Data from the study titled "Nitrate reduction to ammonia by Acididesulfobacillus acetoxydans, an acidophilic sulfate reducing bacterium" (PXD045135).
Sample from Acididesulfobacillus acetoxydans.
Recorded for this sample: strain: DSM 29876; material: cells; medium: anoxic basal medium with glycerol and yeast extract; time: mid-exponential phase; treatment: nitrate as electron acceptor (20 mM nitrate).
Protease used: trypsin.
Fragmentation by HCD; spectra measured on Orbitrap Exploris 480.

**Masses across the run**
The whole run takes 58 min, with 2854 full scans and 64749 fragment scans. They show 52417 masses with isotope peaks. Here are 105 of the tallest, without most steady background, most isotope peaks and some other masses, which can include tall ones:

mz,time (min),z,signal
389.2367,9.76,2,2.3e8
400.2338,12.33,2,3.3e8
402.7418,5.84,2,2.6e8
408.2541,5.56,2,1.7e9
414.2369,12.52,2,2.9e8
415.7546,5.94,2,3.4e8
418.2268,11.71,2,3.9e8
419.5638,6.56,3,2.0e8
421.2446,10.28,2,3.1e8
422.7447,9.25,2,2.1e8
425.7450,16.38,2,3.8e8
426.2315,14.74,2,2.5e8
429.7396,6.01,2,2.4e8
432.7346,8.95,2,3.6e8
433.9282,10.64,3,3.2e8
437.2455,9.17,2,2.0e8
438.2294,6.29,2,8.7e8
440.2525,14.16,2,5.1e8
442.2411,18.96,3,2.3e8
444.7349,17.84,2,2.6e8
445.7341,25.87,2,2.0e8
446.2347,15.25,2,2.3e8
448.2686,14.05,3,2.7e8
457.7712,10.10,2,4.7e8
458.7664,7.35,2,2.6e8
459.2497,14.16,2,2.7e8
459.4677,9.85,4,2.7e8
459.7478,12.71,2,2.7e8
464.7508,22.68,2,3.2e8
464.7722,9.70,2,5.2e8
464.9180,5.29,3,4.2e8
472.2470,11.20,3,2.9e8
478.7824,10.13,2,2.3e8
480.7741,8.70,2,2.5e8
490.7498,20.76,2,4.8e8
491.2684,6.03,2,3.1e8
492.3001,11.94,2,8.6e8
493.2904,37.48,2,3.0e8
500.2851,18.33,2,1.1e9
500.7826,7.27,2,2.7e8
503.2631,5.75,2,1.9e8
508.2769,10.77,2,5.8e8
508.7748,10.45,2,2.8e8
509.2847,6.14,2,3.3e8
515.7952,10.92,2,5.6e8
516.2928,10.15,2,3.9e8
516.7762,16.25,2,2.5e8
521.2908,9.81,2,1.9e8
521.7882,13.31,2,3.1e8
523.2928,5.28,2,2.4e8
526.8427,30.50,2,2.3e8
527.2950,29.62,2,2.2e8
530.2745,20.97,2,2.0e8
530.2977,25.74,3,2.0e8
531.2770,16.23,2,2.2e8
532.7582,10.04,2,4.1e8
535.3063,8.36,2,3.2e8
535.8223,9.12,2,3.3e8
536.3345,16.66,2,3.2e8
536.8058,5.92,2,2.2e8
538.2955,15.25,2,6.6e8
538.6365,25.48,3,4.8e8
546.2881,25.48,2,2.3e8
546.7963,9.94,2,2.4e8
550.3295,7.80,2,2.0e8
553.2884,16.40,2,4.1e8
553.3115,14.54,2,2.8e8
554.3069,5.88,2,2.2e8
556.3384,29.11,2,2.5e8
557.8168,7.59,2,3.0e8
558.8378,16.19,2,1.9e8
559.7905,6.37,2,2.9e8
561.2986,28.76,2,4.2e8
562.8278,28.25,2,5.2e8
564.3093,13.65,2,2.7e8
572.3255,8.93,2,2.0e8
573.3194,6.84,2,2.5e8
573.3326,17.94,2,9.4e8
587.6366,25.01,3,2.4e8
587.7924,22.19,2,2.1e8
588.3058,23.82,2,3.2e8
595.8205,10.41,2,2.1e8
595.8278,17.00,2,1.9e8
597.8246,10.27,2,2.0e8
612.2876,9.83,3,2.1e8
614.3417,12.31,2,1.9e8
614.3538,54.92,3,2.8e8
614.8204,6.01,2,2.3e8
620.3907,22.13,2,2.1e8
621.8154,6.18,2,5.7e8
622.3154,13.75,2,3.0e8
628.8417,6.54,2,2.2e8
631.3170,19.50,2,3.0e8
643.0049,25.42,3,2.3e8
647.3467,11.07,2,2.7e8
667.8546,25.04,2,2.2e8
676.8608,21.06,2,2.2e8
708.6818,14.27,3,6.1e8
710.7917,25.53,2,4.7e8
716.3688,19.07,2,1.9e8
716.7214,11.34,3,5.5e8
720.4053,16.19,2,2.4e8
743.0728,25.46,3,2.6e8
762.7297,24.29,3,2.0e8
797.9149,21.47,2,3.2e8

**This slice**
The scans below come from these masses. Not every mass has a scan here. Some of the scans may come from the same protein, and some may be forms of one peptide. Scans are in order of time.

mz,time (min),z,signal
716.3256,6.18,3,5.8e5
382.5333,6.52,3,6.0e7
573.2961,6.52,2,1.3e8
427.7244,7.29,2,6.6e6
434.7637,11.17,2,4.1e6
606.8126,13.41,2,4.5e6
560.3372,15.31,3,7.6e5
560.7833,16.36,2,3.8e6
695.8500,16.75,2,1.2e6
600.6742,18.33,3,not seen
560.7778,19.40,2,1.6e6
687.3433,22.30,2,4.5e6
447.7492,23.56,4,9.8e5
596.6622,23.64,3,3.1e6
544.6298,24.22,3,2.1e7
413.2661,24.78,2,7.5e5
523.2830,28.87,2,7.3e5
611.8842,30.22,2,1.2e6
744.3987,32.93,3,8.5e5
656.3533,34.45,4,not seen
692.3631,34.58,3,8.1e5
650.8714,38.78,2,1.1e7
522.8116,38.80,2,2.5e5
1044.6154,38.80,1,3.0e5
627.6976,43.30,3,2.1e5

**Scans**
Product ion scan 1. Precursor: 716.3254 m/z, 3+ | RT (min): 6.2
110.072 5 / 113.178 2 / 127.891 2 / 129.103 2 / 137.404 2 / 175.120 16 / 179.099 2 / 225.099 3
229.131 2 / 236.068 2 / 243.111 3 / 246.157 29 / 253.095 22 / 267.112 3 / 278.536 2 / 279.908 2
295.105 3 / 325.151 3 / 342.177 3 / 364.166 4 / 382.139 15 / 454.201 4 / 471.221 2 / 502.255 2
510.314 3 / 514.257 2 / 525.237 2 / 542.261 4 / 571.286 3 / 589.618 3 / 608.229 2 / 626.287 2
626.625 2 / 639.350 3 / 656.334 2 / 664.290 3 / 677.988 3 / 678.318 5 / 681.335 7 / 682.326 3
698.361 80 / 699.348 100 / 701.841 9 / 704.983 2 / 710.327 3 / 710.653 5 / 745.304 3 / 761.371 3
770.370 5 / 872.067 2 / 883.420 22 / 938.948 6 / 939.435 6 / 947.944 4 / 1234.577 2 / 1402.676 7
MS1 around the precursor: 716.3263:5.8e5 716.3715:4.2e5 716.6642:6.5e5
Possible identities:
#1 DHEPEHPAAEEEHEHVVR (strong)
Protein: Ribosome hibernation promoting factor (hpf, A0A8S0XUT2)
Peak annotations:
m/z 175.120: y1+
m/z 510.314: y4+
m/z 639.350: y5+
m/z 1234.577: y10+
m/z 1402.676: y12+
m/z 701.841: y12++
m/z 770.370: y13++
m/z 883.420: y15++
m/z 947.944: y16++
m/z 253.095: b2+
m/z 382.139: b3+
m/z 608.229: b5+
m/z 745.304: b6+
m/z 761.371: y13-H2O++
m/z 938.948: y16-H2O++
m/z 939.435: y16-NH3++
m/z 225.099: a2+
m/z 710.327: precursor-H2O+++
m/z 710.653: precursor-NH3+++
m/z 110.072: immonium H

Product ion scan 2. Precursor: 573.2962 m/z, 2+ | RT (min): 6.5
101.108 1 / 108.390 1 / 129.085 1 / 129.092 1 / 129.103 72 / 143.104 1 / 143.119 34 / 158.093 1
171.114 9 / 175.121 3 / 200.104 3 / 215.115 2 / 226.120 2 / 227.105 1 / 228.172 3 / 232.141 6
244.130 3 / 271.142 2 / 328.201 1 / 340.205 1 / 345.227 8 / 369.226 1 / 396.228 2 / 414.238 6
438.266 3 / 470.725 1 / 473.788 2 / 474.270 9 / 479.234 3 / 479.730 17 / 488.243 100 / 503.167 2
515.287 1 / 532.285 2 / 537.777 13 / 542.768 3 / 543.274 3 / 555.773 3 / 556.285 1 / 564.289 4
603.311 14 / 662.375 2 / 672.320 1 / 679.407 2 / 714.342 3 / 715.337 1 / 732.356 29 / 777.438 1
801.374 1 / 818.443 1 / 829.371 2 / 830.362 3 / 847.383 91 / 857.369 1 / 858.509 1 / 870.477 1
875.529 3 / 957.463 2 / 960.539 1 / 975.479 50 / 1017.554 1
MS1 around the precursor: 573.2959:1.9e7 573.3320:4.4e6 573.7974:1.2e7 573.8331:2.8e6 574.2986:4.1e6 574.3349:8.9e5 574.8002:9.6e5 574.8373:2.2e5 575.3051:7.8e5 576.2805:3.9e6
Possible identities:
#1 AVKDEEEIGR (very strong)
Protein: Aminopeptidase YpdF (DEACI_2490, A0A8S0WGS5)
Peak annotations:
m/z 175.121: y1+
m/z 232.141: y2+
m/z 345.227: y3+
m/z 474.270: y4+
m/z 603.311: y5+
m/z 732.356: y6+
m/z 847.383: y7+
m/z 975.479: y8+
m/z 488.243: y8++
m/z 537.777: y9++
m/z 171.114: b2+
m/z 414.238: b4+
m/z 543.274: b5+
m/z 672.320: b6+
m/z 801.374: b7+
m/z 158.093: y1-NH3+
m/z 215.115: y2-NH3+
m/z 328.201: y3-NH3+
m/z 714.342: y6-H2O+
m/z 715.337: y6-NH3+
m/z 829.371: y7-H2O+
m/z 830.362: y7-NH3+
m/z 957.463: y8-H2O+
m/z 479.234: y8-H2O++
m/z 479.730: y8-NH3++
m/z 396.228: b4-H2O+
m/z 143.119: a2+
m/z 515.287: a5+
m/z 564.289: precursor-H2O++
m/z 228.172: int VK
m/z 244.130: int KD
m/z 503.167: int DEEE
m/z 101.108: immonium K

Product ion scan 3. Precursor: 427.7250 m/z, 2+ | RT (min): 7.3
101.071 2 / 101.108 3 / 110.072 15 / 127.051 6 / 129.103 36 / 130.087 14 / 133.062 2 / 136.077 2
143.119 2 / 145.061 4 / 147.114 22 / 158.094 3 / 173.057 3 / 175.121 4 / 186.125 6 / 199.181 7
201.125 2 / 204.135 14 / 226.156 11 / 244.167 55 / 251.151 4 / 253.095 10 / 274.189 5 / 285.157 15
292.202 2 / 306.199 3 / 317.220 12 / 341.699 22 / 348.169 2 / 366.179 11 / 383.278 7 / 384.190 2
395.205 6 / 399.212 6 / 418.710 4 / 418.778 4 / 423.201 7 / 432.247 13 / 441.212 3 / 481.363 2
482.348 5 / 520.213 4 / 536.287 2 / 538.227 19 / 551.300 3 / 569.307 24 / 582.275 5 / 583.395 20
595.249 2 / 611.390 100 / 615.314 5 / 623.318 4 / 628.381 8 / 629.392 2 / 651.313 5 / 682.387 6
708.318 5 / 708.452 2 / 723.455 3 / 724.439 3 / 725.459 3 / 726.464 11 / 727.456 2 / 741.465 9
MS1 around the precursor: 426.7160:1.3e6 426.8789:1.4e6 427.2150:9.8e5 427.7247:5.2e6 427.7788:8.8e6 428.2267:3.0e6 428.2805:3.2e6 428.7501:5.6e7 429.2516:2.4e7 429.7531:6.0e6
Possible identities:
#1 GDLHDIGK (strong)
#2 GDIHDLGK (very weak)
The sequence fits with Ile and with Leu.
Protein: Cobalamin (Vitamin B12)-binding domain protein (DEACI_1352, A0A8S0WN45)
Peak annotations under the best match:
m/z 147.114: y1+
m/z 204.135: y2+
m/z 317.220: y3+
m/z 432.247: y4+
m/z 569.307: y5+
m/z 285.157: y5++
m/z 682.387: y6+
m/z 341.699: y6++
m/z 399.212: y7++
m/z 173.057: b2+
m/z 423.201: b4+
m/z 538.227: b5+
m/z 651.313: b6+
m/z 129.103: y1-H2O+
m/z 130.087: y1-NH3+
m/z 186.125: y2-H2O+
m/z 551.300: y5-H2O+
m/z 520.213: b5-H2O+
m/z 145.061: a2+
m/z 395.205: a4+
m/z 623.318: a6+
m/z 366.179: int DLH
m/z 101.108: immonium K
m/z 110.072: immonium H
Probably co-isolated: IIRVEPK (2+), giving y2+ 244.167, b3+ 383.278, b4+ 482.348, b5+ 611.390, y5+ 628.381, y6+ 741.465

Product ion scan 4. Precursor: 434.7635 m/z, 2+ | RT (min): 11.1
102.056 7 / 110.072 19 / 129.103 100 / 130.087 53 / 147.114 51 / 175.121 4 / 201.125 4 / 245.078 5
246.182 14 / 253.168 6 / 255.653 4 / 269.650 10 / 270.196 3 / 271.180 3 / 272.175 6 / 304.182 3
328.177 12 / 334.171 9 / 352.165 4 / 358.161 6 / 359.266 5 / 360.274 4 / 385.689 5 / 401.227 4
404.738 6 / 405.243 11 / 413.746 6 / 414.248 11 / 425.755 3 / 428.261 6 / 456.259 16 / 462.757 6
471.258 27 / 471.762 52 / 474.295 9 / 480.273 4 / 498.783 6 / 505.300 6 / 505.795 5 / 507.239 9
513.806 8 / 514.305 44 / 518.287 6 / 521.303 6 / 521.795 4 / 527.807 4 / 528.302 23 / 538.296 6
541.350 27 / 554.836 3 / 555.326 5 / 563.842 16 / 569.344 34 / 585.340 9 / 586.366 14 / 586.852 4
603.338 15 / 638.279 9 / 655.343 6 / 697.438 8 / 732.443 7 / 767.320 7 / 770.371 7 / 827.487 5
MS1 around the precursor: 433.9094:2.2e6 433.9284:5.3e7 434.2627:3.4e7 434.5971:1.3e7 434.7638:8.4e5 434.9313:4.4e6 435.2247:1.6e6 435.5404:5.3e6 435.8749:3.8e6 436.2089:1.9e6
Possible identities: unassigned
Several fragments fit a peptide of similar m/z: IREGLKEDIVK (3+), giving y1+ 147.114, y2+ 246.182, y3+ 359.266, b4+ 456.259, y4+ 474.295, b5+ 569.344, y5+ 603.338, b6+ 697.438

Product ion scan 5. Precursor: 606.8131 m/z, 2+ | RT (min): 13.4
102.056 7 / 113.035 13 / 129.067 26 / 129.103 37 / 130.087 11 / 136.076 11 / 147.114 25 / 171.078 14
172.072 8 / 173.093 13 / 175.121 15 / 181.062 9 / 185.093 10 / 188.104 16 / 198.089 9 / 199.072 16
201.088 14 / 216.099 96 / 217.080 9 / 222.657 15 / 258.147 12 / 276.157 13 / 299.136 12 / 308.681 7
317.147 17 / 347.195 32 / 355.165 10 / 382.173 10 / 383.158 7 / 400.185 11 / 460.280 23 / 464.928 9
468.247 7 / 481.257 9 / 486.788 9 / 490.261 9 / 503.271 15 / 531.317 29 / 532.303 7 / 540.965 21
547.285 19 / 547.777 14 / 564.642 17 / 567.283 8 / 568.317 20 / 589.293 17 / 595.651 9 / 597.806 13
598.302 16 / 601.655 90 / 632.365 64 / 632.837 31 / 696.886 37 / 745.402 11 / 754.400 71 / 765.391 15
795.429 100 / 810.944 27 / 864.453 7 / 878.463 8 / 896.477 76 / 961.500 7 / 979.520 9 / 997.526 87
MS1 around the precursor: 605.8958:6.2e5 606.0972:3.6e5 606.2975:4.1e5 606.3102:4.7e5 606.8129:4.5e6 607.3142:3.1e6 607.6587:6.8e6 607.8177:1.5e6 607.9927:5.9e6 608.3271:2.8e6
Possible identities:
#1 TNTTYTALAEK (very strong)
Protein: Methylase involved in ubiquinone/menaquinone biosynthesis (DEACI_1738, A0A8S0XZV2)
Peak annotations:
m/z 147.114: y1+
m/z 276.157: y2+
m/z 347.195: y3+
m/z 460.280: y4+
m/z 531.317: y5+
m/z 632.365: y6+
m/z 795.429: y7+
m/z 896.477: y8+
m/z 997.526: y9+
m/z 216.099: b2+
m/z 317.147: b3+
m/z 129.103: y1-H2O+
m/z 130.087: y1-NH3+
m/z 258.147: y2-H2O+
m/z 878.463: y8-H2O+
m/z 979.520: y9-H2O+
m/z 490.261: y9-H2O++
m/z 547.285: y10-H2O++
m/z 547.777: y10-NH3++
m/z 198.089: b2-H2O+
m/z 199.072: b2-NH3+
m/z 299.136: b3-H2O+
m/z 400.185: b4-H2O+
m/z 188.104: a2+
m/z 597.806: precursor-H2O++
m/z 598.302: precursor-NH3++
m/z 173.093: int TA
m/z 201.088: int AE
m/z 102.056: immonium E
m/z 136.076: immonium Y

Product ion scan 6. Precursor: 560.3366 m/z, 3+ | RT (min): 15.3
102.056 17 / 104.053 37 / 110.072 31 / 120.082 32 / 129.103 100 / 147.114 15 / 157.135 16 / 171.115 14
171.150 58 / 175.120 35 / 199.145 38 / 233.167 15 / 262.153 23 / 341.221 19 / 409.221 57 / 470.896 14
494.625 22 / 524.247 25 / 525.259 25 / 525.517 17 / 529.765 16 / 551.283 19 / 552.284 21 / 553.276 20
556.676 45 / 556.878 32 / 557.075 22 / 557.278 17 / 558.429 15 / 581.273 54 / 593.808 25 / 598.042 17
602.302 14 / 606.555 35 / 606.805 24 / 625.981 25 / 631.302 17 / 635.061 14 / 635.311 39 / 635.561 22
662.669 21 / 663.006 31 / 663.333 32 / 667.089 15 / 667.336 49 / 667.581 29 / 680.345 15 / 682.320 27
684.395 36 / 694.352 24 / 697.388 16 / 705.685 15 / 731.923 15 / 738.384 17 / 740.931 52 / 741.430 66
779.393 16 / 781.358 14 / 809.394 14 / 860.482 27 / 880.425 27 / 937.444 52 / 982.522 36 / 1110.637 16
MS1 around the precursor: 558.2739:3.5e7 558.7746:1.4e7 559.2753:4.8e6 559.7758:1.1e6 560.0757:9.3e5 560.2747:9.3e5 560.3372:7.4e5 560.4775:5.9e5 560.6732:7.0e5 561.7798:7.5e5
Possible identities:
#1 VVIGTVKGDLHDIGKK (strong)
Protein: Cobalamin (Vitamin B12)-binding domain protein (DEACI_1352, A0A8S0WN45)
Peak annotations:
m/z 147.114: y1+
m/z 697.388: y6+
m/z 982.522: y9+
m/z 1110.637: y10+
m/z 684.395: y13++
m/z 740.931: y14++
m/z 199.145: b2+
m/z 129.103: y1-H2O+
m/z 731.923: y14-H2O++
m/z 171.150: a2+
m/z 110.072: immonium H
m/z 741.430: y14++ 13C

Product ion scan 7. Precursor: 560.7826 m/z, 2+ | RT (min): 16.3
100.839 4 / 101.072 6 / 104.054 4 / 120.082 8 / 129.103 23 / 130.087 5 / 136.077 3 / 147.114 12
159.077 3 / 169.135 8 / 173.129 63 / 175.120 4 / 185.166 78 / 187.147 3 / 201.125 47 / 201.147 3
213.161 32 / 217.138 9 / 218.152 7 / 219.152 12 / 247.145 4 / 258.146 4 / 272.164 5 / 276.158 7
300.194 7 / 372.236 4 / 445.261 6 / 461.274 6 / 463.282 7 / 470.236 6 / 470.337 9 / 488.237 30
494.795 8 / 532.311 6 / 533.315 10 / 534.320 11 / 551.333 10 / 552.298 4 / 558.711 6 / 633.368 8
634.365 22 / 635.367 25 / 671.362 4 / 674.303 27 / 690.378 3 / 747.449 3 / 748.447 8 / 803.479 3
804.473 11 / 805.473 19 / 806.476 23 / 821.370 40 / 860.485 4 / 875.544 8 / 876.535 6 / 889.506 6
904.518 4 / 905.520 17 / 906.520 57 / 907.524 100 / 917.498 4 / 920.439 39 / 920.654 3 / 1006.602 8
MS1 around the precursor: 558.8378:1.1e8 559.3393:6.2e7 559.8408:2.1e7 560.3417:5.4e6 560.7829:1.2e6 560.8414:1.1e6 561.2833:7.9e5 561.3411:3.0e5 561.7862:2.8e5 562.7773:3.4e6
Possible identities:
#1 TVVFGEPDEK (very strong)
Protein: Aminopeptidase YpdF (DEACI_2490, A0A8S0WGS5)
Peak annotations:
m/z 147.114: y1+
m/z 276.158: y2+
m/z 488.237: y4+
m/z 674.303: y6+
m/z 821.370: y7+
m/z 920.439: y8+
m/z 201.125: b2+
m/z 300.194: b3+
m/z 129.103: y1-H2O+
m/z 130.087: y1-NH3+
m/z 258.146: y2-H2O+
m/z 173.129: a2+
m/z 120.082: immonium F

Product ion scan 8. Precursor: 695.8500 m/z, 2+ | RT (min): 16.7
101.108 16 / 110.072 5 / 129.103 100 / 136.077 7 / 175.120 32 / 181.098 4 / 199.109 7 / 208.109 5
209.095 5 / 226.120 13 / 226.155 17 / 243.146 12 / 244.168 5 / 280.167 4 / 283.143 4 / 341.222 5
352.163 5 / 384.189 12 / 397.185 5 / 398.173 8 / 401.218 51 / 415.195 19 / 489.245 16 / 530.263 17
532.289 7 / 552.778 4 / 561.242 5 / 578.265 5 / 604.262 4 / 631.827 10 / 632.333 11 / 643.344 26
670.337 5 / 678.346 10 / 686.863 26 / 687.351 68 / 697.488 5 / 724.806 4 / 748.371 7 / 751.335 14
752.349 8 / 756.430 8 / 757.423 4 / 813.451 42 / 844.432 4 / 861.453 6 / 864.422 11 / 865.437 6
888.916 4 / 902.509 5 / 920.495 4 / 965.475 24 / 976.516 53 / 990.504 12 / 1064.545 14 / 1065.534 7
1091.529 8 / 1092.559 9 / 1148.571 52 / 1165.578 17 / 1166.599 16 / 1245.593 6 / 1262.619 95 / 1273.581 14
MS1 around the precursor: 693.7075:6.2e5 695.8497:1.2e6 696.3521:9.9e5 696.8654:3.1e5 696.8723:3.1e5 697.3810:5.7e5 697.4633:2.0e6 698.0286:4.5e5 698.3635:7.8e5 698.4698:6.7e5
Possible identities:
#1 KNGDYGLLEPER (strong)
Protein: Ribosome hibernation promoting factor (hpf, A0A8S0XUT2)
Peak annotations:
m/z 175.120: y1+
m/z 401.218: y3+
m/z 530.263: y4+
m/z 643.344: y5+
m/z 756.430: y6+
m/z 813.451: y7+
m/z 976.516: y8+
m/z 1091.529: y9+
m/z 1148.571: y10+
m/z 1262.619: y11+
m/z 243.146: b2+
m/z 415.195: b4+
m/z 578.265: b5+
m/z 748.371: b7+
m/z 861.453: b8+
m/z 990.504: b9+
m/z 384.189: y3-NH3+
m/z 1245.593: y11-NH3+
m/z 226.120: b2-NH3+
m/z 283.143: b3-NH3+
m/z 397.185: b4-H2O+
m/z 398.173: b4-NH3+
m/z 561.242: b5-NH3+
m/z 844.432: b8-NH3+
m/z 101.108: a1+
m/z 686.863: precursor-H2O++
m/z 687.351: precursor-NH3++
m/z 136.077: immonium Y
Probably co-isolated: KPTVTLFDGQER (2+), giving b2+ 226.155, y4+ 489.245, y7+ 864.422, b8+ 902.509, y8+ 965.475, y9+ 1064.545

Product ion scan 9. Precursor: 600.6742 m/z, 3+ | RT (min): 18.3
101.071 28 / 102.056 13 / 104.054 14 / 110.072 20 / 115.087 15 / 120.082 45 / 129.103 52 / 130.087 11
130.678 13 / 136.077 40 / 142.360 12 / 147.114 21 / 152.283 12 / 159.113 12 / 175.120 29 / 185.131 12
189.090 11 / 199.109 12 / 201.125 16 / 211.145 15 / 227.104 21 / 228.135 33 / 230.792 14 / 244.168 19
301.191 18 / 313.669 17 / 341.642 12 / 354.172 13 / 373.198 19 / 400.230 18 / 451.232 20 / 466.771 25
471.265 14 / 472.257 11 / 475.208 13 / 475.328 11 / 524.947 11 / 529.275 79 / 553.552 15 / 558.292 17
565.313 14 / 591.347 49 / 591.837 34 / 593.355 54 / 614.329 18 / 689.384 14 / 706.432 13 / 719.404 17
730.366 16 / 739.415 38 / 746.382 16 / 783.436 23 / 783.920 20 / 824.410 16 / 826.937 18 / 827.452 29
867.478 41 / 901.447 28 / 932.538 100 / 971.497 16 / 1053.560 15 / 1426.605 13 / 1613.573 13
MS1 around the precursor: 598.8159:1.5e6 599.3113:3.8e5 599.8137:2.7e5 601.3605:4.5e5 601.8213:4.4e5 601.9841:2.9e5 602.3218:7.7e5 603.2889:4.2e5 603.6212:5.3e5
Possible identities: unknown

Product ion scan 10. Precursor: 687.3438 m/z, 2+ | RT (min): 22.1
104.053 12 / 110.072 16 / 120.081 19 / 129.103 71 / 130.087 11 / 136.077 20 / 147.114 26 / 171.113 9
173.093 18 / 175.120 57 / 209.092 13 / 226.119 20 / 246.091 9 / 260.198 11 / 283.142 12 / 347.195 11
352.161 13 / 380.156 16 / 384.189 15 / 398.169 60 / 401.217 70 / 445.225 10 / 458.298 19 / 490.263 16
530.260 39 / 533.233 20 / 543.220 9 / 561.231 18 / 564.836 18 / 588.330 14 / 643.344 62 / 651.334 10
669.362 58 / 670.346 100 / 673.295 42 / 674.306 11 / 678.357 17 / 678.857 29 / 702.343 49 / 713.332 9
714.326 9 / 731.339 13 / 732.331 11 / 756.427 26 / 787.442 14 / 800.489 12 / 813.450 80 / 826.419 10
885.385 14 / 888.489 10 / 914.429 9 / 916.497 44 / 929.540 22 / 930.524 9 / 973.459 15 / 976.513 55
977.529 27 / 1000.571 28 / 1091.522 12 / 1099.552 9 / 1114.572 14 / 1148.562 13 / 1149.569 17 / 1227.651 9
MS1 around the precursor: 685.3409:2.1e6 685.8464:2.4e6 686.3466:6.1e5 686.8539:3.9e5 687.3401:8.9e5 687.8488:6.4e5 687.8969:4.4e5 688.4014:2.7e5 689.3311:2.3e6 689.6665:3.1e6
Against scan 8, the neutral mass is about 17.01 Da lighter. The peaks in common include that scan's y1+, y3+, y4+, y5+, y6+, y7+, y8+ and y10+.
Possible identities:
#1 KN[Ammonia-loss]GDYGLLEPER (moderate)
Protein: Ribosome hibernation promoting factor (hpf, A0A8S0XUT2), if the peptide is right
Peak annotations:
m/z 175.120: y1+
m/z 401.217: y3+
m/z 530.260: y4+
m/z 643.344: y5+
m/z 756.427: y6+
m/z 813.450: y7+
m/z 976.513: y8+
m/z 1148.562: y10+
m/z 226.119: b2+
m/z 283.142: b3+
m/z 398.169: b4+
m/z 561.231: b5+
m/z 731.339: b7+
m/z 973.459: b9+
m/z 384.189: y3-NH3+
m/z 209.092: b2-NH3+
m/z 380.156: b4-H2O+
m/z 543.220: b5-H2O+
m/z 713.332: b7-H2O+
m/z 826.419: b8-H2O+
m/z 171.113: int GL
m/z 136.077: immonium Y
m/z 1149.569: y10+ 13C

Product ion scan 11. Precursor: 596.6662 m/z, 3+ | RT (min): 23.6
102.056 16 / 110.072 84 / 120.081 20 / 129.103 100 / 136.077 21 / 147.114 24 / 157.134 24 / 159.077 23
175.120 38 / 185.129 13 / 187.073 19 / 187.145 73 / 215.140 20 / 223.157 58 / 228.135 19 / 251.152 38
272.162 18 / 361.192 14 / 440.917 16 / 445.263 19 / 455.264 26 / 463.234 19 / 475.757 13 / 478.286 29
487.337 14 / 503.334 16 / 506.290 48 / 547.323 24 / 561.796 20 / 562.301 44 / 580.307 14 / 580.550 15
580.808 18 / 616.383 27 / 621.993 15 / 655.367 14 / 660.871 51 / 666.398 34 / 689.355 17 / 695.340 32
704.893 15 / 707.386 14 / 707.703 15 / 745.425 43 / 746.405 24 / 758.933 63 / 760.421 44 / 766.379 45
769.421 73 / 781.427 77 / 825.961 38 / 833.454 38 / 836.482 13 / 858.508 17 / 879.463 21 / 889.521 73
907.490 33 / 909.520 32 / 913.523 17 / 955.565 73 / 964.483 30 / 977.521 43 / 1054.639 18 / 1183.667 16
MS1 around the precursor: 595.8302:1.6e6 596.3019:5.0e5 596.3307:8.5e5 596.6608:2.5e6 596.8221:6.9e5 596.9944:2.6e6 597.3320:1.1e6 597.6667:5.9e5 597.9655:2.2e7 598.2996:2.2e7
Possible identities:
#1 HIEVTDALKDYVTKR (very strong)
Protein: Ribosome hibernation promoting factor (hpf, A0A8S0XUT2)
Peak annotations:
m/z 175.120: y1+
m/z 503.334: y4+
m/z 666.398: y5+
m/z 781.427: y6+
m/z 909.520: y7+
m/z 455.264: y7++
m/z 547.323: y9++
m/z 655.367: y11++
m/z 704.893: y12++
m/z 769.421: y13++
m/z 825.961: y14++
m/z 251.152: b2+
m/z 580.307: b5+
m/z 695.340: b6+
m/z 766.379: b7+
m/z 879.463: b8+
m/z 561.796: b10++
m/z 760.421: y13-H2O++
m/z 562.301: b5-H2O+
m/z 223.157: a2+
m/z 102.056: immonium E
m/z 110.072: immonium H
m/z 136.077: immonium Y
Probably co-isolated: TGIPVHEVPLEEALKR (3+), giving b2+ 159.077, b3+ 272.162, y4+ 487.337, y5+ 616.383, y6+ 745.425, b8+ 833.454, y7+ 858.508, y8+ 955.565, y9+ 1054.639

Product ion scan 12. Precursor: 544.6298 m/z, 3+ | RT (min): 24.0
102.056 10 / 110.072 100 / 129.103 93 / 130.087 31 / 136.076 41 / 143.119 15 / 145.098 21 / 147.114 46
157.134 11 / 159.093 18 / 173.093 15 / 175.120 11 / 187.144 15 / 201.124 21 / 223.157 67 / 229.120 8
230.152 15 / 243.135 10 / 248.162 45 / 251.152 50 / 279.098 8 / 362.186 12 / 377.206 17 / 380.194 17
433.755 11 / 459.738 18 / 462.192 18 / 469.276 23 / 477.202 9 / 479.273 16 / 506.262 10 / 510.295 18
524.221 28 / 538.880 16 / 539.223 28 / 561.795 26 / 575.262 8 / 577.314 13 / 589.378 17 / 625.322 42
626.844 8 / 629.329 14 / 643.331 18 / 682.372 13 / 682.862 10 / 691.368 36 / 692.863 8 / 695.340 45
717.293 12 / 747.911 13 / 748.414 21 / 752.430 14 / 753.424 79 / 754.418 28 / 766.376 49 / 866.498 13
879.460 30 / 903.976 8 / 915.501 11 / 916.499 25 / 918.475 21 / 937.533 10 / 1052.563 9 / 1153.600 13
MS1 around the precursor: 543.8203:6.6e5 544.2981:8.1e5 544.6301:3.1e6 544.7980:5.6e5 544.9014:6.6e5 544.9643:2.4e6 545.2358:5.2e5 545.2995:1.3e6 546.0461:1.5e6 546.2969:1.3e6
Compared with scan 11, this peptide measures about 156.11 Da lighter. Shared peaks include that scan's b2+, b6+, b7+, b8+ and b10++. Moved by the same mass, divided by the ion's charge: scan 11's y5+ to 510.295 (y4+ here), y6+ to 625.322 (y5+ here), y7+ to 753.424 (y6+ here), y9++ to 469.276 (y8++ here), y11++ to 577.314 (y10++ here).
Possible identities:
#1 HIEVTDALKDYVTK (very strong)
Protein: Ribosome hibernation promoting factor (hpf, A0A8S0XUT2)
Peak annotations:
m/z 147.114: y1+
m/z 248.162: y2+
m/z 510.295: y4+
m/z 625.322: y5+
m/z 753.424: y6+
m/z 866.498: y7+
m/z 433.755: y7++
m/z 937.533: y8+
m/z 469.276: y8++
m/z 1052.563: y9+
m/z 1153.600: y10+
m/z 577.314: y10++
m/z 626.844: y11++
m/z 691.368: y12++
m/z 747.911: y13++
m/z 251.152: b2+
m/z 380.194: b3+
m/z 695.340: b6+
m/z 766.376: b7+
m/z 879.460: b8+
m/z 561.795: b10++
m/z 643.331: b11++
m/z 692.863: b12++
m/z 129.103: y1-H2O+
m/z 130.087: y1-NH3+
m/z 230.152: y2-H2O+
m/z 682.372: y12-H2O++
m/z 682.862: y12-NH3++
m/z 362.186: b3-H2O+
m/z 223.157: a2+
m/z 201.124: int VT
m/z 229.120: int EV
m/z 243.135: int IE
m/z 279.098: int DY
m/z 506.262: int KDYV
m/z 102.056: immonium E
m/z 110.072: immonium H
m/z 136.076: immonium Y
m/z 748.414: y13++ 13C

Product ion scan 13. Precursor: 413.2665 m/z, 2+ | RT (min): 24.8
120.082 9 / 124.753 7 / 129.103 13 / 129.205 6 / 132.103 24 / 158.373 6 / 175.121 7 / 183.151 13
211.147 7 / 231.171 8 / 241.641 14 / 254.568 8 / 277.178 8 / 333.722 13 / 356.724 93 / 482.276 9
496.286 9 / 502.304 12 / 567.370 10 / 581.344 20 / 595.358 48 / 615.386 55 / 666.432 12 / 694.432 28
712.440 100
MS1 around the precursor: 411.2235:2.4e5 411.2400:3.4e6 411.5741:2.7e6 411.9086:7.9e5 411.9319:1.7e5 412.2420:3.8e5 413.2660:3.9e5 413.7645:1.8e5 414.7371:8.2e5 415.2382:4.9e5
Possible identities:
#1 LPLNQLK (moderate)
Protein: Acetate CoA-transferase YdiF (DEACI_0795, A0A8S0XCS8), if the peptide is right
Peak annotations:
m/z 502.304: y4+
m/z 615.386: y5+
m/z 712.440: y6+
m/z 356.724: y6++
m/z 211.147: b2+
m/z 129.103: y1-H2O+
m/z 183.151: a2+

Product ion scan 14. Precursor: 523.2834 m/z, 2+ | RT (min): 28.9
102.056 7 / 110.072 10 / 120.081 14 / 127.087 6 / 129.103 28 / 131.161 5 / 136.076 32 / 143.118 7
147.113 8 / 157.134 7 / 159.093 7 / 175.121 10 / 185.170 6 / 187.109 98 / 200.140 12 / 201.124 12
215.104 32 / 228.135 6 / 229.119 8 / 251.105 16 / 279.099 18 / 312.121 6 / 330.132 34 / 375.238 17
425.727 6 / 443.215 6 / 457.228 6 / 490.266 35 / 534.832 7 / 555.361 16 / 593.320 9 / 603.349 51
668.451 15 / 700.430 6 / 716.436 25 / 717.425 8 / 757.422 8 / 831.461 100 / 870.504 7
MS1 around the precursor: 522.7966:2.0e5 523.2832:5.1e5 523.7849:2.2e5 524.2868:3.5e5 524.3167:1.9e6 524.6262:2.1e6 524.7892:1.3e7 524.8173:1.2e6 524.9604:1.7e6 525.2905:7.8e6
Possible identities:
#1 DVDLIDLSR (very strong)
Protein: GrpB/Dephospho-CoA kinase (DEACI_1710, A0A8S0WQG4)
Peak annotations:
m/z 175.121: y1+
m/z 375.238: y3+
m/z 490.266: y4+
m/z 603.349: y5+
m/z 716.436: y6+
m/z 831.461: y7+
m/z 215.104: b2+
m/z 330.132: b3+
m/z 443.215: b4+
m/z 312.121: b3-H2O+
m/z 187.109: a2+
m/z 201.124: int LS
m/z 229.119: int DL

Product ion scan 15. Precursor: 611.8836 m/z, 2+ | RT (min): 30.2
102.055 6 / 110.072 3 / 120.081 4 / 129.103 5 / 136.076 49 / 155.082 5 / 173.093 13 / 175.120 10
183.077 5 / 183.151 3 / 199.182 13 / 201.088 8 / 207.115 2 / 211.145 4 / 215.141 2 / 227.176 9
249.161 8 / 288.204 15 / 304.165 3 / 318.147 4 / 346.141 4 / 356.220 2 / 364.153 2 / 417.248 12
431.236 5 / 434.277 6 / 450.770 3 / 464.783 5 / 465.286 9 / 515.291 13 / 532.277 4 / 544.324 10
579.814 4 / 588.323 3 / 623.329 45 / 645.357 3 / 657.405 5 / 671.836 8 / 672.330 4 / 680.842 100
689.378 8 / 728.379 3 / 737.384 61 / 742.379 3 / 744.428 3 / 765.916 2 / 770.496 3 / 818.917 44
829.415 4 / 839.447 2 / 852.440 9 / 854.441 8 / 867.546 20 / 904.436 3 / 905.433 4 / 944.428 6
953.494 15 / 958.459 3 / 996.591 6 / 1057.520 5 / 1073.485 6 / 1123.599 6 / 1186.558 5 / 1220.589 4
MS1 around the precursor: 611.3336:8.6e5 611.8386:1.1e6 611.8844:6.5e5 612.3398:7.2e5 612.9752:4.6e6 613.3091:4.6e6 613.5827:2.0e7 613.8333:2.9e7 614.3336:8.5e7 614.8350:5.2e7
Possible identities:
#1 ILEPLILQAGR (strong)
Protein: a variant or close relative of Cobalamin (Vitamin B12)-binding domain protein (DEACI_1352, A0A8S0WN45)
Peak annotations:
m/z 175.120: y1+
m/z 431.236: y4+
m/z 544.324: y5+
m/z 657.405: y6+
m/z 770.496: y7+
m/z 867.546: y8+
m/z 434.277: y8++
m/z 996.591: y9+
m/z 227.176: b2+
m/z 356.220: b3+
m/z 199.182: a2+
m/z 102.055: immonium E
Probably co-isolated: VGITYTNLWR (2+), giving y5+ 689.378, y6+ 852.440, y7+ 953.494, y9+ 1123.599

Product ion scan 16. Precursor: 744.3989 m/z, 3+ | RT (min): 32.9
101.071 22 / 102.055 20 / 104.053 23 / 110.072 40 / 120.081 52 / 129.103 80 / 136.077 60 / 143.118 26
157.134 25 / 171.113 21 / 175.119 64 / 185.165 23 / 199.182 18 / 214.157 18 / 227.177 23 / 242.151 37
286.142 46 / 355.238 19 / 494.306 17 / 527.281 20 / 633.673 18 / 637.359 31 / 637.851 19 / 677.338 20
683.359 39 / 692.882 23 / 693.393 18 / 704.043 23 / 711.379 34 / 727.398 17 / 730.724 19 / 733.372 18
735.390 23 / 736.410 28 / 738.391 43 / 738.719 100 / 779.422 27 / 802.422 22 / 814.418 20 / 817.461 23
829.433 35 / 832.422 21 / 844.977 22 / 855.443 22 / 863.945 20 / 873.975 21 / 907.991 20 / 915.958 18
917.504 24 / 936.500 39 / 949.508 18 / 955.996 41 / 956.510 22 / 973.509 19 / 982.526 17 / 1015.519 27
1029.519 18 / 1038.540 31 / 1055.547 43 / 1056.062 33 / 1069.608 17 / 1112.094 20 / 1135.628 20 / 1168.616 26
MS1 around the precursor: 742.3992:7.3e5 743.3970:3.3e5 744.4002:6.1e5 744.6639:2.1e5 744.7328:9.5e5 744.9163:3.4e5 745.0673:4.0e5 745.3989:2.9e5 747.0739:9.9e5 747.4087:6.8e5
Possible identities:
#1 RMEIEGLEGFVSVRPENLR (strong)
Protein: Aminopeptidase YpdF (DEACI_2490, A0A8S0WGS5)
Peak annotations:
m/z 175.119: y1+
m/z 1069.608: y9+
m/z 637.359: y11++
m/z 907.991: y16++
m/z 829.433: b7+
m/z 802.422: b14++
m/z 692.882: y12-H2O++
m/z 1029.519: y18-NH3++
m/z 738.391: precursor-H2O+++
m/z 738.719: precursor-NH3+++
m/z 102.055: immonium E
m/z 104.053: immonium M
m/z 120.081: immonium F

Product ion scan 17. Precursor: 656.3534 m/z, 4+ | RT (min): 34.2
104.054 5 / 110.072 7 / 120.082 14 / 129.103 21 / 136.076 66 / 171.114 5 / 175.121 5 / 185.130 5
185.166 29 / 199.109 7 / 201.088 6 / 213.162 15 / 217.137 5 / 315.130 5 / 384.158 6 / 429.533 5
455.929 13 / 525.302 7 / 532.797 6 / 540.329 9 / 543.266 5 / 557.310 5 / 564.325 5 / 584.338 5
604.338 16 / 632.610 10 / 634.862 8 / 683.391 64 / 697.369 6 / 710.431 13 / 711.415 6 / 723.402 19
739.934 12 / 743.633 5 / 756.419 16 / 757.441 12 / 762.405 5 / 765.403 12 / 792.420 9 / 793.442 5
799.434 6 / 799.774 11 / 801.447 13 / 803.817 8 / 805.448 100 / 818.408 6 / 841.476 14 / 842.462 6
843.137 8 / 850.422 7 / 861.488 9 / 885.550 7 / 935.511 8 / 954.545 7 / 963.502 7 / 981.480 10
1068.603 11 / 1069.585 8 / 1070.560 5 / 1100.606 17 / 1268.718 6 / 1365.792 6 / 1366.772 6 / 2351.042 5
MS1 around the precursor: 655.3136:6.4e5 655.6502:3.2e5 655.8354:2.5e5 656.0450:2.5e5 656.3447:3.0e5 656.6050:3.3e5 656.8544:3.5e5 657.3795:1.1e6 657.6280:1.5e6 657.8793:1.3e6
Possible identities: unidentified

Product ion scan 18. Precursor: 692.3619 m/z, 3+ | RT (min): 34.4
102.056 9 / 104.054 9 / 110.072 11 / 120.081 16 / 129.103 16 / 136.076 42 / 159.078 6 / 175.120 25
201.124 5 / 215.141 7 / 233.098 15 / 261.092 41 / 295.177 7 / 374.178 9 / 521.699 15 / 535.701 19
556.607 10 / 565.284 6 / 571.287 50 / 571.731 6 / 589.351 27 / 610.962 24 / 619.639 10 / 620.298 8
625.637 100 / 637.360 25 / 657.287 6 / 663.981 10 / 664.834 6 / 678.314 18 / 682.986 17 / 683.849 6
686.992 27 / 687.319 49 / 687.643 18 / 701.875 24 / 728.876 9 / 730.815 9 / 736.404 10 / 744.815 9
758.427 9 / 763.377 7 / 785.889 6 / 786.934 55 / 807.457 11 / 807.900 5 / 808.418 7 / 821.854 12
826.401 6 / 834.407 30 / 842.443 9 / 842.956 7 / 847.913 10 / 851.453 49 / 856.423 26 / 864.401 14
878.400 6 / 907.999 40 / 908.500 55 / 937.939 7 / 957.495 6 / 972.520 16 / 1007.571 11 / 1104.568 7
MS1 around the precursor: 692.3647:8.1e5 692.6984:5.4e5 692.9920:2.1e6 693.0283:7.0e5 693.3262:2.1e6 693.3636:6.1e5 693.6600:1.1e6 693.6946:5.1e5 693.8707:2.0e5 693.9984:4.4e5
Against scan 16, the neutral mass is about 156.11 Da lighter. Recurring here: scan 16's y1+, y11++ and y16++.
Possible identities:
#1 MEIEGLEGFVSVRPENLR (strong)
Protein: Aminopeptidase YpdF (DEACI_2490, A0A8S0WGS5)
Peak annotations:
m/z 175.120: y1+
m/z 637.360: y11++
m/z 701.875: y12++
m/z 758.427: y13++
m/z 786.934: y14++
m/z 851.453: y15++
m/z 907.999: y16++
m/z 972.520: y17++
m/z 261.092: b2+
m/z 374.178: b3+
m/z 842.443: y15-H2O++
m/z 233.098: a2+
m/z 102.056: immonium E
m/z 104.054: immonium M
m/z 120.081: immonium F
m/z 908.500: y16++ 13C

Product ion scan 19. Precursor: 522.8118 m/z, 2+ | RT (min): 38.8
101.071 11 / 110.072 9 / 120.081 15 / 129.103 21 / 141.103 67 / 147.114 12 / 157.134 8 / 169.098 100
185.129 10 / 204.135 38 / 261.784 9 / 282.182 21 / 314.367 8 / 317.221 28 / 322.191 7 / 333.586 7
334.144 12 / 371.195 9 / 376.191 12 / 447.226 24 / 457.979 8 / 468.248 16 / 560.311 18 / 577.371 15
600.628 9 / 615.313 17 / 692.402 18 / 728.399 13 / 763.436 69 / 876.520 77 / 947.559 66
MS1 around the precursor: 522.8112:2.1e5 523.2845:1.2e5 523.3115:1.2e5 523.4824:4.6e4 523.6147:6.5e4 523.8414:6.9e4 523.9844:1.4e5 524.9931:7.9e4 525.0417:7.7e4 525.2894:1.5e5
Possible identities:
#1 PAIADFLLGK (very strong)
Protein: Methylase involved in ubiquinone/menaquinone biosynthesis (DEACI_1738, A0A8S0XZV2)
Peak annotations:
m/z 147.114: y1+
m/z 204.135: y2+
m/z 317.221: y3+
m/z 577.371: y5+
m/z 692.402: y6+
m/z 763.436: y7+
m/z 876.520: y8+
m/z 947.559: y9+
m/z 169.098: b2+
m/z 282.182: b3+
m/z 468.248: b5+
m/z 615.313: b6+
m/z 728.399: b7+
m/z 129.103: y1-H2O+
m/z 141.103: a2+
m/z 157.134: int AI-CO
m/z 185.129: int AI
m/z 334.144: int ADF
m/z 371.195: int AIAD
m/z 376.191: int DFL
m/z 447.226: int IADF
m/z 120.081: immonium F

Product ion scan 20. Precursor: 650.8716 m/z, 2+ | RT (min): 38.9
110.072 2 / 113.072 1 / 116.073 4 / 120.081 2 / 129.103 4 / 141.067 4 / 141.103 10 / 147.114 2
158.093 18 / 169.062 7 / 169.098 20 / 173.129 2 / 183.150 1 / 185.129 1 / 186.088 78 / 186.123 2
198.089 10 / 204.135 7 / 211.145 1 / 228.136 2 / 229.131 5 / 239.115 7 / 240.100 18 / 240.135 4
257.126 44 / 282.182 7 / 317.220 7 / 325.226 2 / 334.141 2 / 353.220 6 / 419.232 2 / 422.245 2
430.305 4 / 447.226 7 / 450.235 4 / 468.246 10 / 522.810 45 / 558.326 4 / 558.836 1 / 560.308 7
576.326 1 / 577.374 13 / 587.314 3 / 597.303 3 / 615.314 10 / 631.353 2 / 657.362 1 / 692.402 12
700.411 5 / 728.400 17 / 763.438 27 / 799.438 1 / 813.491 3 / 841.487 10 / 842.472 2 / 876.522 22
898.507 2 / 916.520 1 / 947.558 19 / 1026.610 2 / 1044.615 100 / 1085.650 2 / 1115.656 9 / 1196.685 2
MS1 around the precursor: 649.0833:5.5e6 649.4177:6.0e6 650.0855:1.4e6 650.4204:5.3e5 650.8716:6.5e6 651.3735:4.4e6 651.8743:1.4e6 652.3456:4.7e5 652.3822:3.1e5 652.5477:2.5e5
Compared with scan 19, this peptide measures about 256.12 Da heavier. The two peak together, so the shorter may have broken off the longer in the ion source. Recurring here: that scan's y1+, y2+, y3+, y5+, y6+, y7+, y8+ and y9+.
Possible identities:
#1 NAAPAIADFLLGK (very strong)
Protein: Methylase involved in ubiquinone/menaquinone biosynthesis (DEACI_1738, A0A8S0XZV2)
Peak annotations:
m/z 147.114: y1+
m/z 204.135: y2+
m/z 317.220: y3+
m/z 430.305: y4+
m/z 577.374: y5+
m/z 692.402: y6+
m/z 763.438: y7+
m/z 876.522: y8+
m/z 947.558: y9+
m/z 1044.615: y10+
m/z 522.810: y10++
m/z 1115.656: y11+
m/z 558.326: y11++
m/z 186.088: b2+
m/z 257.126: b3+
m/z 129.103: y1-H2O+
m/z 186.123: y2-H2O+
m/z 1026.610: y10-H2O+
m/z 169.062: b2-NH3+
m/z 239.115: b3-H2O+
m/z 240.100: b3-NH3+
m/z 158.093: a2+
m/z 229.131: a3+
m/z 141.103: int AP-CO
m/z 169.098: int AP
m/z 185.129: int AI
m/z 240.135: int AAP
m/z 282.182: int PAI
m/z 334.141: int ADF
m/z 353.220: int APAI
m/z 447.226: int IADF
m/z 468.246: int PAIAD
m/z 615.314: int PAIADF
m/z 120.081: immonium F

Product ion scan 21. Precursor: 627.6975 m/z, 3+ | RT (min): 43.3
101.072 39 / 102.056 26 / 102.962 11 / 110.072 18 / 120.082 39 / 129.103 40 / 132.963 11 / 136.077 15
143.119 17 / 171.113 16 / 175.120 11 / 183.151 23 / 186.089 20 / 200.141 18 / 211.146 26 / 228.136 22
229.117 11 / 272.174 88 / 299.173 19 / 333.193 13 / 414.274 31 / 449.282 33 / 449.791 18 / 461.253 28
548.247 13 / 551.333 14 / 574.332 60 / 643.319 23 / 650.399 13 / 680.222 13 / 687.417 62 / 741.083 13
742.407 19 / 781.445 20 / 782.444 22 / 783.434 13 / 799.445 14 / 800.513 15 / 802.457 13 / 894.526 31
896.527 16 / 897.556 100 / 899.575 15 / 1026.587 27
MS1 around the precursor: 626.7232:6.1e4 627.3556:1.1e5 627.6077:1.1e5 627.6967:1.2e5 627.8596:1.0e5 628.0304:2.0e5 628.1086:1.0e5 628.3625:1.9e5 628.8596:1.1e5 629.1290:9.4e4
Possible identities:
#1 AMQAGLAVLEPLILQTGR (very strong)
Protein: Cobalamin (Vitamin B12)-binding domain protein (DEACI_1352, A0A8S0WN45)
Peak annotations:
m/z 175.120: y1+
m/z 333.193: y3+
m/z 461.253: y4+
m/z 574.332: y5+
m/z 687.417: y6+
m/z 800.513: y7+
m/z 897.556: y8+
m/z 449.282: y8++
m/z 1026.587: y9+
m/z 643.319: b7+
m/z 742.407: b8+
m/z 896.527: y17-H2O++
m/z 101.072: immonium Q
m/z 102.056: immonium E
Probably co-isolated: GAVANLVEKVFQENIIMVHPAVK (4+), giving b3+ 228.136, b4+ 299.173, y4+ 414.274, y5+ 551.333, y6+ 650.399, y7+ 781.445, y8+ 894.526

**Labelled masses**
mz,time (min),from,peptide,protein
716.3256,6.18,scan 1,DHEPEHPAAEEEHEHVVR,hpf
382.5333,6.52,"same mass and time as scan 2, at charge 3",AVKDEEEIGR,Aminopeptidase YpdF (A0A8S0WGS5)
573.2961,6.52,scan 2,AVKDEEEIGR,Aminopeptidase YpdF (A0A8S0WGS5)
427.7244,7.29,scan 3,GDLHDIGK,Cobalamin (Vitamin B12)-binding domain protein (A0A8S0WN45)
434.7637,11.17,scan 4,no label,-
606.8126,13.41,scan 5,TNTTYTALAEK,Methylase involved in ubiquinone/menaquinone biosynthesis (A0A8S0XZV2)
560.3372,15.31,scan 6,VVIGTVKGDLHDIGKK,Cobalamin (Vitamin B12)-binding domain protein (A0A8S0WN45)
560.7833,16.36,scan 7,TVVFGEPDEK,Aminopeptidase YpdF (A0A8S0WGS5)
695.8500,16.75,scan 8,KNGDYGLLEPER,hpf
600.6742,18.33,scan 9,no label,-
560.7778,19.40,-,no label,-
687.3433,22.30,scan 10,KN[Ammonia-loss]GDYGLLEPER (uncertain),"hpf, if the peptide is right"
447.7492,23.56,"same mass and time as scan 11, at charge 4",HIEVTDALKDYVTKR,hpf
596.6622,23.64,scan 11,HIEVTDALKDYVTKR,hpf
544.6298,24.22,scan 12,HIEVTDALKDYVTK,hpf
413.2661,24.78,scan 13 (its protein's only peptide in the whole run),LPLNQLK (uncertain),"Acetate CoA-transferase YdiF (A0A8S0XCS8), if the peptide is right (rests on one peptide)"
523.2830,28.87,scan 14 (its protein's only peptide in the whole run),DVDLIDLSR,GrpB/Dephospho-CoA kinase (A0A8S0WQG4) (rests on one peptide)
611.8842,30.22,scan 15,ILEPLILQAGR,a variant or close relative of Cobalamin (Vitamin B12)-binding domain protein (A0A8S0WN45)
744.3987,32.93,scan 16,RMEIEGLEGFVSVRPENLR,Aminopeptidase YpdF (A0A8S0WGS5)
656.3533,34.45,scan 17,no label,-
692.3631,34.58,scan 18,MEIEGLEGFVSVRPENLR,Aminopeptidase YpdF (A0A8S0WGS5)
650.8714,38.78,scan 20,NAAPAIADFLLGK,Methylase involved in ubiquinone/menaquinone biosynthesis (A0A8S0XZV2)
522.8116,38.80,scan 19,PAIADFLLGK,Methylase involved in ubiquinone/menaquinone biosynthesis (A0A8S0XZV2)
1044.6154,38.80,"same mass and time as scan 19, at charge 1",PAIADFLLGK,Methylase involved in ubiquinone/menaquinone biosynthesis (A0A8S0XZV2)
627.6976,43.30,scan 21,AMQAGLAVLEPLILQTGR,Cobalamin (Vitamin B12)-binding domain protein (A0A8S0WN45)

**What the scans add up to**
- Scans 1, 8, 11 and 12: 4 peptides of Ribosome hibernation promoting factor (hpf, A0A8S0XUT2). These scans cover residues 9-23, 103-120 and 163-174 of its 174 residues. Scan 10 may belong here too.
- Scans 2, 7, 16 and 18: 4 peptides of Aminopeptidase YpdF (DEACI_2490, A0A8S0WGS5). These scans cover residues 15-33, 130-139 and 231-240 of its 358 residues.
- Scans 3, 6, 15 and 21: 4 peptides of Cobalamin (Vitamin B12)-binding domain protein (DEACI_1352, A0A8S0WN45) or of its close relatives.
- Scans 5, 19 and 20: 3 peptides of Methylase involved in ubiquinone/menaquinone biosynthesis (DEACI_1738, A0A8S0XZV2). These scans cover residues 30-40 and 136-148 of its 310 residues.